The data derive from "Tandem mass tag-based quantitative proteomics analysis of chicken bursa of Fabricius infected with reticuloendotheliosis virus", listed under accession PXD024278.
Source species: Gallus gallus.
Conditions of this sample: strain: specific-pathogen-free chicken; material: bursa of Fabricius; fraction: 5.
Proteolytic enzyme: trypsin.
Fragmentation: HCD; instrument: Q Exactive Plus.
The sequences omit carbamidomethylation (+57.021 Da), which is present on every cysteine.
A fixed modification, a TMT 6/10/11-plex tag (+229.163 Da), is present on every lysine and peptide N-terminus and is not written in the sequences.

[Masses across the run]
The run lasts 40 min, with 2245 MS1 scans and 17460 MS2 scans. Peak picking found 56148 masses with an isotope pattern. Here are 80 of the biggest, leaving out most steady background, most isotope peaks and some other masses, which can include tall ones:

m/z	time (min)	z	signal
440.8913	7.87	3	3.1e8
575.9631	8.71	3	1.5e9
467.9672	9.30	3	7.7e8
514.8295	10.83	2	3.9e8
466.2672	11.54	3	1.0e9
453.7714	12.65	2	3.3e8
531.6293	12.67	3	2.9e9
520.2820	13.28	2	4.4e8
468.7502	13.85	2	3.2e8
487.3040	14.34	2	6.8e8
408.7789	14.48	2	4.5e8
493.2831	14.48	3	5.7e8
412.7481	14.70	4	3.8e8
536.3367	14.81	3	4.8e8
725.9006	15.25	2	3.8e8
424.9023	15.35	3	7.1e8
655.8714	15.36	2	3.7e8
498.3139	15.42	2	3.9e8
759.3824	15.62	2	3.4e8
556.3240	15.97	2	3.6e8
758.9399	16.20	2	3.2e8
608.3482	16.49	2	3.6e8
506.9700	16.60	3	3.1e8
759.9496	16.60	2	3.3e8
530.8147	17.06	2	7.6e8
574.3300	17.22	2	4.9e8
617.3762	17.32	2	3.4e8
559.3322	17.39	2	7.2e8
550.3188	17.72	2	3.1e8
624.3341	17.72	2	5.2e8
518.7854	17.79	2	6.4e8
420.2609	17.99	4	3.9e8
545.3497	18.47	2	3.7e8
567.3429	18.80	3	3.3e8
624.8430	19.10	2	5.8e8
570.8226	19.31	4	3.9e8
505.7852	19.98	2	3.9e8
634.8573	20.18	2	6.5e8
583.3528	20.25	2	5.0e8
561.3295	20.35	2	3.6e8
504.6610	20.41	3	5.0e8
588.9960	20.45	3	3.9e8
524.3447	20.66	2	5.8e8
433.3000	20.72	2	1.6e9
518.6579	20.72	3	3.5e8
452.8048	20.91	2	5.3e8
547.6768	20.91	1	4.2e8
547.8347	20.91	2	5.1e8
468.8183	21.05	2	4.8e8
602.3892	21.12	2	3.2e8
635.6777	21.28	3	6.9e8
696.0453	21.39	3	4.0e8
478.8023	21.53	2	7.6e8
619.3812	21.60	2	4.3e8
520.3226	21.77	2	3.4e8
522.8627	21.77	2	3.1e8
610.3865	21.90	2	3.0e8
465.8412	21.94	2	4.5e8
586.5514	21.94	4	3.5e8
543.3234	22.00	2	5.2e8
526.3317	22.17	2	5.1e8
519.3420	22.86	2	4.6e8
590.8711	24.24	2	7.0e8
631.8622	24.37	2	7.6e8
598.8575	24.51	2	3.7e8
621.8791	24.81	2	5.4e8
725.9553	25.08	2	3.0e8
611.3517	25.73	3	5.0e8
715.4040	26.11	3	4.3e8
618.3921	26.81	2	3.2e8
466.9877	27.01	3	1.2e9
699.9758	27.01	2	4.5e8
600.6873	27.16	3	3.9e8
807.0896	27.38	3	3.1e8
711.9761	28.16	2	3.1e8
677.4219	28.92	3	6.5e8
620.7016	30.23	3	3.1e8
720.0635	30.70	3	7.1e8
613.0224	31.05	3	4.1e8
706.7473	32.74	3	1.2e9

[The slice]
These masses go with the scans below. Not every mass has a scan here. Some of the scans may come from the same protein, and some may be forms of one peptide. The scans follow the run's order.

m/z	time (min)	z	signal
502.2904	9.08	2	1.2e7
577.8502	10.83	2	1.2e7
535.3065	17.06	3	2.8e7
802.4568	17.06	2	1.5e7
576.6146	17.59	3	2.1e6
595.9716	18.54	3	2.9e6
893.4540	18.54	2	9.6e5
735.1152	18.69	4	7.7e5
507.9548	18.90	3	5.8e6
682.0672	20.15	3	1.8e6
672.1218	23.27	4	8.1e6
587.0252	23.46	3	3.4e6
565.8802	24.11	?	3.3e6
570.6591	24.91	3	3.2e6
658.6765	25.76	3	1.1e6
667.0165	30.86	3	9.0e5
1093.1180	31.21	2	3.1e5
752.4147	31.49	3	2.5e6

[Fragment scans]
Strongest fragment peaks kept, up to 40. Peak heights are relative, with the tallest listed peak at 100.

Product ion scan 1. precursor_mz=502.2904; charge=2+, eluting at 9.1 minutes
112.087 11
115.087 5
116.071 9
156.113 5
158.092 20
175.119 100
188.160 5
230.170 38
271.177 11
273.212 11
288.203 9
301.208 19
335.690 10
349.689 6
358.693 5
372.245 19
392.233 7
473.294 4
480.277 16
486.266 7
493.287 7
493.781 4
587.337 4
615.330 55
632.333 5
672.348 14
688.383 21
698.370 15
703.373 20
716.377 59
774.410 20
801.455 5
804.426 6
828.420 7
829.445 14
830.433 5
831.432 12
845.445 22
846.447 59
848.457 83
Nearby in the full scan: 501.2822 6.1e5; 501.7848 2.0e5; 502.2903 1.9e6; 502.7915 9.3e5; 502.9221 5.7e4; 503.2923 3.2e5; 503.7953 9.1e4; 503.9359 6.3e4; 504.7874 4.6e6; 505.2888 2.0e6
Peak annotations: 112.087 [immonium R-NH3] | 158.092 [y1-NH3] | 175.119 [y1] | 230.170 [cleaved tag] | 271.177 [y2-NH3] | 273.212 [a1] | 288.203 [y2] | 301.208 [b1] | 372.245 [b2] | 473.294 [a3] | 486.266 [y4-NH3] | 493.287 [prec-H2O²⁺] | 493.781 [prec-NH3²⁺] | 587.337 [a4] | 615.330 [b4] | 632.333 [y5] | 688.383 [a5] | 698.370 [b5-H2O] | 703.373 [y6] | 716.377 [b5]
Rank 1: AAENTIR
Estimated probability: 99%
Protein: Phosphoacetylglucosamine mutase (PGM3, A0A8V0X823)

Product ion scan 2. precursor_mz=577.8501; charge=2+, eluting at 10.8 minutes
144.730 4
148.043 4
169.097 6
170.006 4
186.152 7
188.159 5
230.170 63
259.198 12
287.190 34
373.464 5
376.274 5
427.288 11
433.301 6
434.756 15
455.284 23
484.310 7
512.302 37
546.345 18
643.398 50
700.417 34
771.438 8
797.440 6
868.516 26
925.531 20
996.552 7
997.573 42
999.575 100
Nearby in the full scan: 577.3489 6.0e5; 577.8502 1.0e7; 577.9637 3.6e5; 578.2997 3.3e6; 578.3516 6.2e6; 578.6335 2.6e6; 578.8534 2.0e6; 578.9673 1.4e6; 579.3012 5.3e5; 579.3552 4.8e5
Peak annotations: -
Rank 1: no reliable match

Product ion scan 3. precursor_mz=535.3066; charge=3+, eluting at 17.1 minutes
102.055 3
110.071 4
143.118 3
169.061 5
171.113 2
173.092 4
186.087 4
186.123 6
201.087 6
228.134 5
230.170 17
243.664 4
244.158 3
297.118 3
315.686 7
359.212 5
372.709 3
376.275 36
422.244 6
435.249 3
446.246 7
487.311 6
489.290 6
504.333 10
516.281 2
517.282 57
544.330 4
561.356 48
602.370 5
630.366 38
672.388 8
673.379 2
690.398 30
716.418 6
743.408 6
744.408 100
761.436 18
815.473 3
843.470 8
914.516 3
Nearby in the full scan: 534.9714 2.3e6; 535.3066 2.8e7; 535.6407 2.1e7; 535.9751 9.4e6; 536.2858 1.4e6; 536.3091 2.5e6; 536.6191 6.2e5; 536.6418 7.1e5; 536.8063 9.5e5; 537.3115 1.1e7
Peak annotations: 102.055 [immonium E] | 143.118 [int. VA-CO] | 171.113 [int. VA] | 173.092 [int. AE-CO] | 186.087 [int. GQ] | 201.087 [int. AE] | 228.134 [int. IN] | 230.170 [cleaved tag] | 244.158 [y2-NH3²⁺] | 359.212 [b1] | 372.709 [y5-NH3²⁺] | 376.275 [y1] | 422.244 [y6-NH3²⁺] | 446.246 [b2] | 487.311 [y2-NH3] | 489.290 [a3] | 504.333 [y2] | 517.282 [b3] | 561.356 [y3] | 602.370 [a4] | 630.366 [b4] | 672.388 [y4-H2O] | 690.398 [y4] | 716.418 [a5] | 744.408 [b5] | 761.436 [y5] | 843.470 [b6] | 914.516 [b7]
Rank 1: ESAINVAEGQK
Estimated probability: 99%
Protein: Stomatin-like protein 2, mitochondrial (STOML2, A0A8V0YBI3)

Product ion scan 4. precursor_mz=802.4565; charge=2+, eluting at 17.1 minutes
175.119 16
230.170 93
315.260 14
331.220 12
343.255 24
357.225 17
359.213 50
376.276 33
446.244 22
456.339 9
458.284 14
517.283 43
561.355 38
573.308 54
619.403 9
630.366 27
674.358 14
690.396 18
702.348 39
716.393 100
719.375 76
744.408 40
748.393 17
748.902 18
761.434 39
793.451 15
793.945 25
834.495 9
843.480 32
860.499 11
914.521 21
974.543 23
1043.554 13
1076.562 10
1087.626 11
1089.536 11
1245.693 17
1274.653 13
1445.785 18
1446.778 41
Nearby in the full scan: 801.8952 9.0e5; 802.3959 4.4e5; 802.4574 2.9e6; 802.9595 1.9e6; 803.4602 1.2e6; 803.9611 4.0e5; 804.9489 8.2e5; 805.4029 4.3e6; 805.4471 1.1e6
The same neutral mass as scan 3, in a different charge state and at about the same time. The peaks in common include that scan's b4, b5, b6, b7, y1, y3, y4 and y5.
Peak annotations: 230.170 [cleaved tag] | 331.220 [a1] | 359.213 [b1] | 376.276 [y1] | 446.244 [b2] | 517.283 [b3] | 561.355 [y3] | 630.366 [b4] | 690.396 [y4] | 744.408 [b5] | 761.434 [y5] | 793.451 [prec-H2O²⁺] | 793.945 [prec-NH3²⁺] | 843.480 [b6] | 860.499 [y6] | 914.521 [b7] | 974.543 [y7] | 1043.554 [b8] | 1087.626 [y8] | 1245.693 [y10]
Rank 1: ESAINVAEGQK
Estimated probability: 99%
Protein: Stomatin-like protein 2, mitochondrial (STOML2, A0A8V0YBI3)

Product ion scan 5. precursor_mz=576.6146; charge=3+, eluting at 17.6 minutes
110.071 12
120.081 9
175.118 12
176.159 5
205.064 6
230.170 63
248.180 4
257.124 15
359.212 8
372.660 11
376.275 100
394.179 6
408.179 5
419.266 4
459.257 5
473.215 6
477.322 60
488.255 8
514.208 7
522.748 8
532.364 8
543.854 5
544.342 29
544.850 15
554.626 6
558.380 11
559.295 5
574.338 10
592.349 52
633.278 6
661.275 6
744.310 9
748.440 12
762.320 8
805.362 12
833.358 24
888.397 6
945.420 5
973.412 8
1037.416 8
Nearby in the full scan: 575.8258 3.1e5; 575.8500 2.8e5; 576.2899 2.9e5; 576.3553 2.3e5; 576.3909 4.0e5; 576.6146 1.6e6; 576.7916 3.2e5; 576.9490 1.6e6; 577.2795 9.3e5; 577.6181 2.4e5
Peak annotations: -
Rank 1: unknown

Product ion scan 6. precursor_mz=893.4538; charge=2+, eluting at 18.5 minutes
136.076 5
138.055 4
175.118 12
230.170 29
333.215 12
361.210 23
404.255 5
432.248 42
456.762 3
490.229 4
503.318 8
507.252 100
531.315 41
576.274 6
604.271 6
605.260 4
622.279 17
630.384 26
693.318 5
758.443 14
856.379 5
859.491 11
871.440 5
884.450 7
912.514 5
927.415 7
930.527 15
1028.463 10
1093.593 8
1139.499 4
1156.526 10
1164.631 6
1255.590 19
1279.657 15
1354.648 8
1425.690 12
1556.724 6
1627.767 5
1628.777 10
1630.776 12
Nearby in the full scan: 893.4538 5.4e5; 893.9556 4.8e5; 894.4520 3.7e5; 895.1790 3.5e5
Peak annotations: 136.076 [immonium Y] | 175.118 [y1] | 230.170 [cleaved tag] | 333.215 [a1] | 361.210 [b1] | 404.255 [a2] | 432.248 [b2] | 490.229 [y5-NH3] | 503.318 [a3] | 507.252 [y5] | 531.315 [b3] | 604.271 [y6-H2O] | 622.279 [y6] | 630.384 [b4] | 693.318 [y7] | 758.443 [b5] | 856.379 [y8] | 859.491 [b6] | 884.450 [prec-H2O²⁺] | 912.514 [b7-H2O] | 927.415 [y9] | 930.527 [b7] | 1028.463 [y10] | 1093.593 [b8] | 1139.499 [y11-NH3] | 1156.526 [y11] | 1164.631 [b9] | 1255.590 [y12] | 1279.657 [b10] | 1354.648 [y13] | 1425.690 [y14]
Rank 1: MAVVQTAYAN(+0.98)GSSTR
Estimated probability: 99%
Protein: Phosphoacetylglucosamine mutase (PGM3, A0A8V0X823)

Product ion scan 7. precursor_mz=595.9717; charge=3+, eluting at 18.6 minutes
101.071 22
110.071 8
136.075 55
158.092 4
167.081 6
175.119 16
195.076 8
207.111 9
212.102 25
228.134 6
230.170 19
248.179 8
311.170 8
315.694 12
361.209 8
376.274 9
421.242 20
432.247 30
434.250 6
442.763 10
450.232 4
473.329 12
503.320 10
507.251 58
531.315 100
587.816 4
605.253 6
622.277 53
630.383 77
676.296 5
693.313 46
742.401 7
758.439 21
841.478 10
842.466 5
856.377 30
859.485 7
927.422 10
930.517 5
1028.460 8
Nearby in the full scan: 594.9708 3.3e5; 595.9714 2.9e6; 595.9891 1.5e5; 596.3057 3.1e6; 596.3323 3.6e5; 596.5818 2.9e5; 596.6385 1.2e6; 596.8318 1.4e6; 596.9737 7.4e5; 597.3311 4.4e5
The same neutral mass as scan 6, in a different charge state and at about the same time. Recurring here: scan 6's b7, y1, y5, y6, y7, y8, y9 and y10.
Peak annotations: 101.071 [immonium Q] | 136.075 [immonium Y] | 158.092 [y1-NH3] | 175.119 [y1] | 228.134 [int. VQ] | 230.170 [cleaved tag] | 361.209 [b1] | 432.247 [b2] | 450.232 [y4] | 503.320 [a3] | 507.251 [y5] | 531.315 [b3] | 605.253 [y6-NH3] | 622.277 [y6] | 630.383 [b4] | 693.313 [y7] | 758.439 [b5] | 841.478 [b6-H2O] | 842.466 [b6-NH3] | 856.377 [y8] | 859.485 [b6] | 927.422 [y9] | 930.517 [b7] | 1028.460 [y10]
Rank 1: MAVVQTAYAN(+0.98)GSSTR
Estimated probability: 99%
Protein: Phosphoacetylglucosamine mutase (PGM3, A0A8V0X823)

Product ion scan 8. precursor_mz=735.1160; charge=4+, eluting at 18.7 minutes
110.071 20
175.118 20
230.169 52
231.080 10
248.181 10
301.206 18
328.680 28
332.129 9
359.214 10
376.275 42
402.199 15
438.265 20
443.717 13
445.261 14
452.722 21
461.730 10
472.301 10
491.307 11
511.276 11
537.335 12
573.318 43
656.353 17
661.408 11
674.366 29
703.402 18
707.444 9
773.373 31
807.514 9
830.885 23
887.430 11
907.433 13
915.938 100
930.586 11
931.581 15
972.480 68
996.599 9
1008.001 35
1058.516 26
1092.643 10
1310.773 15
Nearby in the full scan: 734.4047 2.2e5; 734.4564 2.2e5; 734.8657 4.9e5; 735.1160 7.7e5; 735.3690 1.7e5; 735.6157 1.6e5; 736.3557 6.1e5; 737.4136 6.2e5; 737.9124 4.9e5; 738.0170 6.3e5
Peak annotations: 110.071 [immonium H] | 175.118 [y1] | 230.169 [cleaved tag] | 445.261 [b3] | 511.276 [y5] | 573.318 [b4] | 656.353 [b5-H2O] | 674.366 [b5] | 773.373 [y14²⁺] | 830.885 [y15²⁺] | 887.430 [y16²⁺] | 907.433 [y17-NH3²⁺] | 915.938 [y17²⁺] | 972.480 [y18²⁺] | 1008.001 [y19²⁺] | 1058.516 [y20²⁺]
Rank 1: GGTQTM(+15.99)TALGIDTAREEAFTEAHGAR via the M+1 peak
Estimated probability: 90%
Protein: Alpha1 integrin (O42094)

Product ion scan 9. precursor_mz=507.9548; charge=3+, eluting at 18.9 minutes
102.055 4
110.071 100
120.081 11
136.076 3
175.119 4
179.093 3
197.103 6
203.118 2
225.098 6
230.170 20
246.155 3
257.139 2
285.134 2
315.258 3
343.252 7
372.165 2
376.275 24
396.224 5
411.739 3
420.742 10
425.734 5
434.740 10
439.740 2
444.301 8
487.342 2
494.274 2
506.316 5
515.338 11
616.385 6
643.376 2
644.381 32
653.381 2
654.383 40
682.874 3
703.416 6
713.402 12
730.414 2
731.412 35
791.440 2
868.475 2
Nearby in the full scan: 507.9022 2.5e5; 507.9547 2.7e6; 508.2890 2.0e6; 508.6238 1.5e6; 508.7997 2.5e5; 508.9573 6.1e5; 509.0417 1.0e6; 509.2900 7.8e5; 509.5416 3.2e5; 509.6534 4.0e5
Peak annotations: 102.055 [immonium E] | 110.071 [immonium H] | 120.081 [immonium F] | 197.103 [int. SH-CO] | 225.098 [int. SH] | 230.170 [cleaved tag] | 257.139 [int. HF-CO] | 285.134 [int. HF] | 315.258 [a1] | 343.252 [b1] | 372.165 [int. SHF] | 376.275 [y1] | 396.224 [y4²⁺] | 425.734 [b6-H2O²⁺] | 434.740 [b6²⁺] | 439.740 [y5²⁺] | 444.301 [b2] | 487.342 [a3] | 515.338 [b3] | 616.385 [a4] | 644.381 [b4] | 654.383 [y3] | 703.416 [a5] | 713.402 [b5-H2O] | 731.412 [b5] | 791.440 [y4] | 868.475 [b6]
Rank 1: LTAESHFMK
Estimated probability: 99%
Protein: Acyl carrier protein (NDUFAB1, E1C4C0)

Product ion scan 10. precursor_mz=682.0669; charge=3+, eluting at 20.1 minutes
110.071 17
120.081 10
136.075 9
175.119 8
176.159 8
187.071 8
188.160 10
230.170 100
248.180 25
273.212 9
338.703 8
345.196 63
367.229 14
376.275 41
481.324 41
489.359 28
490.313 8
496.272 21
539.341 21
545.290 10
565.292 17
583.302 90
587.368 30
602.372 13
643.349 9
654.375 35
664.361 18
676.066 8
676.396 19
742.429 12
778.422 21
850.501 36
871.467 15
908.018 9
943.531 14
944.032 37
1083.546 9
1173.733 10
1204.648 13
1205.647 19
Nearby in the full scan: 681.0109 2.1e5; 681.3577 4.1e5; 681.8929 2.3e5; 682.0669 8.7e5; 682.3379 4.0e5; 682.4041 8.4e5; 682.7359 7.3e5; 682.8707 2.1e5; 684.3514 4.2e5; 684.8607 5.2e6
Peak annotations: 230.170 [cleaved tag] | 345.196 [b1] | 376.275 [y1] | 481.324 [y4²⁺] | 489.359 [y2] | 587.368 [y6²⁺] | 643.349 [b4] | 676.066 [prec-H2O³⁺] | 676.396 [prec-NH3³⁺] | 742.429 [b5] | 778.422 [b10²⁺] | 850.501 [y11²⁺] | 871.467 [b6] | 1083.546 [b8] | 1173.733 [y6]
Rank 1: N(+0.98)GQLVEPDKDLK
Estimated probability: 99%
Protein: Zinc finger CCCH-type containing 7B (A0A8V0YJ04)

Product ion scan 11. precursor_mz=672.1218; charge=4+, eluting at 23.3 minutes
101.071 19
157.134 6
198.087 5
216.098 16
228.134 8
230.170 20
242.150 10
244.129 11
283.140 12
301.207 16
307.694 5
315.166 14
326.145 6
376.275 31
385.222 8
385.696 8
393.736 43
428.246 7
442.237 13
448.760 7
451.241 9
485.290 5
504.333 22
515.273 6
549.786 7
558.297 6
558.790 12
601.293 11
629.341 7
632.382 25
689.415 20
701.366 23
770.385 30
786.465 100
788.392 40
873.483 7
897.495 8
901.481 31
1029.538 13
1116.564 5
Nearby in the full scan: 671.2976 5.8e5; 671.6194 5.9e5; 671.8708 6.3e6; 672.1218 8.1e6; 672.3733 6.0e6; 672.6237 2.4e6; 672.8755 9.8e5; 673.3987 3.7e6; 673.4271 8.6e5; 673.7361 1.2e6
Peak annotations: 101.071 [immonium Q] | 198.087 [int. QS-H2O] | 216.098 [int. QS] | 228.134 [int. QV] | 230.170 [cleaved tag] | 242.150 [int. LQ] | 244.129 [int. VSG] | 283.140 [int. QPG] | 301.207 [b1] | 315.166 [int. SQV] | 376.275 [y1] | 385.222 [y5-NH3²⁺] | 393.736 [y5²⁺] | 485.290 [b3] | 504.333 [y2] | 689.415 [y4] | 701.366 [b5] | 770.385 [b6-H2O] | 786.465 [y5] | 788.392 [b6] | 873.483 [a7] | 897.495 [y6-NH3] | 901.481 [b7] | 1029.538 [b8] | 1116.564 [b9]
Rank 1: APSTDSLQSQVSGVALQPGQQK via the M+1 peak
Estimated probability: 99%
Protein: Sp1 transcription factor (SP1, A0A8V0ZX83)

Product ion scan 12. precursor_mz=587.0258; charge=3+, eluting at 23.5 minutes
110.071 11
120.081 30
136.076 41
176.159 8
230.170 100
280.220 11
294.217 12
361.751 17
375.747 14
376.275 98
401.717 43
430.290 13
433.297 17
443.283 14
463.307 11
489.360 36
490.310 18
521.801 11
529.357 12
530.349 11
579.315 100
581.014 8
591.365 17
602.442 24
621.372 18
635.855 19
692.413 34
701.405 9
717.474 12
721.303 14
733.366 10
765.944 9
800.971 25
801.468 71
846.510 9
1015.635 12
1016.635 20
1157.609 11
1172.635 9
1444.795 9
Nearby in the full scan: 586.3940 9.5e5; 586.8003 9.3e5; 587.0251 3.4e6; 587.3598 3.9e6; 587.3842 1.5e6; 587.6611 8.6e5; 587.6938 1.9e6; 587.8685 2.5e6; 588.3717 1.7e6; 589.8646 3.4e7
Peak annotations: 136.076 [immonium Y] | 230.170 [cleaved tag] | 294.217 [b1²⁺] | 375.747 [b2²⁺] | 376.275 [y1] | 489.360 [y2] | 521.801 [b4²⁺] | 579.315 [b5²⁺] | 581.014 [prec-H2O³⁺] | 602.442 [y3] | 635.855 [b6²⁺] | 717.474 [y4] | 846.510 [y5] | 1157.609 [b5] | 1172.635 [y7]
Rank 1: KYYEDLLK
Estimated probability: 99%
Protein: Family with sequence similarity 91 member A1 (FAM91A1, A0A8V0XT61)

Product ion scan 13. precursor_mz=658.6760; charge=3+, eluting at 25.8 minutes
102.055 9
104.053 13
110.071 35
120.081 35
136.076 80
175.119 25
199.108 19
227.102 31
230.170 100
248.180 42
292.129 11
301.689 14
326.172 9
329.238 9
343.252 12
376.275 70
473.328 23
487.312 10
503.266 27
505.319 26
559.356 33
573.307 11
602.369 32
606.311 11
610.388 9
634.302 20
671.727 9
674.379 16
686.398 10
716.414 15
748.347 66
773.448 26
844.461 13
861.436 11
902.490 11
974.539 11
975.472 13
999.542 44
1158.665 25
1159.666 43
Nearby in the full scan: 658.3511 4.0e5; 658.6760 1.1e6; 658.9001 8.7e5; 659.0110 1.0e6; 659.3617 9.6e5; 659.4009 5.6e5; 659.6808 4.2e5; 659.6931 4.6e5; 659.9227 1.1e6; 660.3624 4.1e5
Peak annotations: 102.055 [immonium E] | 104.053 [immonium M] | 175.119 [y1] | 230.170 [cleaved tag] | 326.172 [int. PEV] | 503.266 [b3] | 559.356 [y5] | 606.311 [a4] | 634.302 [b4] | 674.379 [y6] | 748.347 [b5] | 773.448 [y7] | 861.436 [b6] | 902.490 [y8] | 975.472 [b7] | 999.542 [y9]
Rank 1: ESGMNLNPEVDGTLIR
Estimated probability: 99%
Protein: Ribosome-recycling factor, mitochondrial (MRRF, A0A8V1AG41)

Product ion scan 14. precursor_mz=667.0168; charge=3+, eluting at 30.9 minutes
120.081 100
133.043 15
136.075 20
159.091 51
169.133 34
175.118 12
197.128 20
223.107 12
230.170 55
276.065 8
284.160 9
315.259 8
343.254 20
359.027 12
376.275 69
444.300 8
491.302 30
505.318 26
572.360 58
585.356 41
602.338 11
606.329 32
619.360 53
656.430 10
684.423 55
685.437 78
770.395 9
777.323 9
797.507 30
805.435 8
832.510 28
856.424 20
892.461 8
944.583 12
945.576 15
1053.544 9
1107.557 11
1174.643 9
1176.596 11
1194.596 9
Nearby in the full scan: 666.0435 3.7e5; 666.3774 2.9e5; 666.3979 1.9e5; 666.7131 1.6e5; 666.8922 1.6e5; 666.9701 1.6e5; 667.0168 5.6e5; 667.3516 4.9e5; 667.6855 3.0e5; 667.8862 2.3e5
Peak annotations: 120.081 [immonium F] | 133.043 [immonium C(cam)] | 159.091 [immonium W] | 230.170 [cleaved tag] | 276.065 [int. CD] | 315.259 [a1] | 343.254 [b1] | 376.275 [y1] | 444.300 [b2] | 505.318 [y2] | 572.360 [b3] | 602.338 [y3-NH3] | 619.360 [y3] | 685.437 [b4] | 805.435 [y4] | 832.510 [b5] | 892.461 [y5] | 1107.557 [b7] | 1176.596 [b8-H2O] | 1194.596 [b8]
Rank 1: LTQIFCDSWNEK
Estimated probability: 99%
Protein: A-kinase anchoring protein 9 (AKAP9, A0A8V0XKR6)

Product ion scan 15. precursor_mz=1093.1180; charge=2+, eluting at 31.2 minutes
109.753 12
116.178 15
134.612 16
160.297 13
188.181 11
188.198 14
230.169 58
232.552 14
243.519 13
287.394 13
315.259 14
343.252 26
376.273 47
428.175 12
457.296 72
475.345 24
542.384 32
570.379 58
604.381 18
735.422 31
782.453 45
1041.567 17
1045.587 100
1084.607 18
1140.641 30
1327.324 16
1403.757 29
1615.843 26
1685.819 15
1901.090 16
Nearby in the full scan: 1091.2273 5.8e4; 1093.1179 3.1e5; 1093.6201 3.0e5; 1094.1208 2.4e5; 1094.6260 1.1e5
Peak annotations: 230.169 [cleaved tag] | 315.259 [a1] | 343.252 [b1] | 376.273 [y1] | 457.296 [b2] | 475.345 [y2] | 542.384 [a3] | 570.379 [b3] | 604.381 [y3] | 735.422 [y4] | 782.453 [b5] | 1041.567 [b8] | 1045.587 [y7] | 1084.607 [prec-NH3²⁺] | 1140.641 [b9] | 1403.757 [y11] | 1615.843 [y13]
Rank 1: LNLPDATSVPNVMEVK
Estimated probability: 99%
Protein: Alpha1 integrin (O42094)

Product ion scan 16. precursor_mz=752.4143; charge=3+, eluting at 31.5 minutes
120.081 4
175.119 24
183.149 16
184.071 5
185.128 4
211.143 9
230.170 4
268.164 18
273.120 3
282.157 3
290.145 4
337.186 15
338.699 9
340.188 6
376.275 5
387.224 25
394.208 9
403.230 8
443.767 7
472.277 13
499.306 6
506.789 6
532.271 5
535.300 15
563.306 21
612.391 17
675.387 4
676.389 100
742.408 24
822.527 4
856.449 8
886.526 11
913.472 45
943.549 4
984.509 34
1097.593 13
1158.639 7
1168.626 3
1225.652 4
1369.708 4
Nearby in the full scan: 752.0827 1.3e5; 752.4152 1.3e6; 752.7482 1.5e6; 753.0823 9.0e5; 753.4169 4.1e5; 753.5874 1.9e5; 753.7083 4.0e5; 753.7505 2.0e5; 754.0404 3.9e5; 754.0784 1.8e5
Peak annotations: 175.119 [y1] | 183.149 [int. LP-CO] | 185.128 [int. AL] | 211.143 [int. LP] | 230.170 [cleaved tag] | 268.164 [int. PLG] | 273.120 [y2-NH3] | 290.145 [y2] | 340.188 [int. PLE] | 403.230 [y3] | 499.306 [b3-CH4SO] | 532.271 [y4] | 563.306 [b3] | 612.391 [b4-CH4SO] | 676.389 [b4] | 742.408 [y6] | 822.527 [b6-CH4SO] | 856.449 [y7] | 886.526 [b6] | 913.472 [y8] | 943.549 [b7] | 984.509 [y9] | 1097.593 [y10] | 1158.639 [b10] | 1168.626 [y11] | 1225.652 [y12] | 1369.708 [y14]
Rank 1: M(+15.99)SVLPLGSGALAGNPLEIDR
Estimated probability: 99%
Protein: Argininosuccinate lyase (ASL2, P05083)

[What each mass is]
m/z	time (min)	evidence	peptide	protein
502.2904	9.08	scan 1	AAENTIR	PGM3
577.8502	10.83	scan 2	unlabelled	-
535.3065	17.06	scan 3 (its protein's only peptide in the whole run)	ESAINVAEGQK	STOML2 (rests on one peptide)
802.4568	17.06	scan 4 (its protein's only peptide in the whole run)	ESAINVAEGQK	STOML2 (rests on one peptide)
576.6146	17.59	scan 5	unlabelled	-
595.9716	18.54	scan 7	MAVVQTAYAN(+0.98)GSSTR	PGM3
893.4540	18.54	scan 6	MAVVQTAYAN(+0.98)GSSTR	PGM3
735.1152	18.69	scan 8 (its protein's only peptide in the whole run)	GGTQTM(+15.99)TALGIDTAREEAFTEAHGAR via the M+1 peak	Alpha1 integrin (O42094) (rests on one peptide)
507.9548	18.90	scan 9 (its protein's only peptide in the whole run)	LTAESHFMK	NDUFAB1 (rests on one peptide)
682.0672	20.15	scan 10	N(+0.98)GQLVEPDKDLK	Zinc finger CCCH-type containing 7B (A0A8V0YJ04)
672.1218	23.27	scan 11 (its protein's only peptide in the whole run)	APSTDSLQSQVSGVALQPGQQK via the M+1 peak	SP1 (rests on one peptide)
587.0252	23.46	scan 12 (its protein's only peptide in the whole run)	KYYEDLLK	FAM91A1 (rests on one peptide)
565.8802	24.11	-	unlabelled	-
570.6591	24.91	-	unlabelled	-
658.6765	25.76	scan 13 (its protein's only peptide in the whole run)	ESGMNLNPEVDGTLIR	MRRF (rests on one peptide)
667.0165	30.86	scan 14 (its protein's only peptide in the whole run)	LTQIFCDSWNEK	AKAP9 (rests on one peptide)
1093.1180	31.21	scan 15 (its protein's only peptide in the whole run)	LNLPDATSVPNVMEVK	Alpha1 integrin (O42094) (rests on one peptide)
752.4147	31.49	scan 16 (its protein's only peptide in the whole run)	M(+15.99)SVLPLGSGALAGNPLEIDR	ASL2 (rests on one peptide)

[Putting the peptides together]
- Scans 1, 6 and 7: 2 peptides of Phosphoacetylglucosamine mutase (PGM3, A0A8V0X823). These scans cover residues 352-366 and 412-418 of its 572 residues.
- Scans 8 and 15: 2 peptides of Alpha1 integrin (O42094). These scans cover residues 84-99 and 234-259 of its 1171 residues.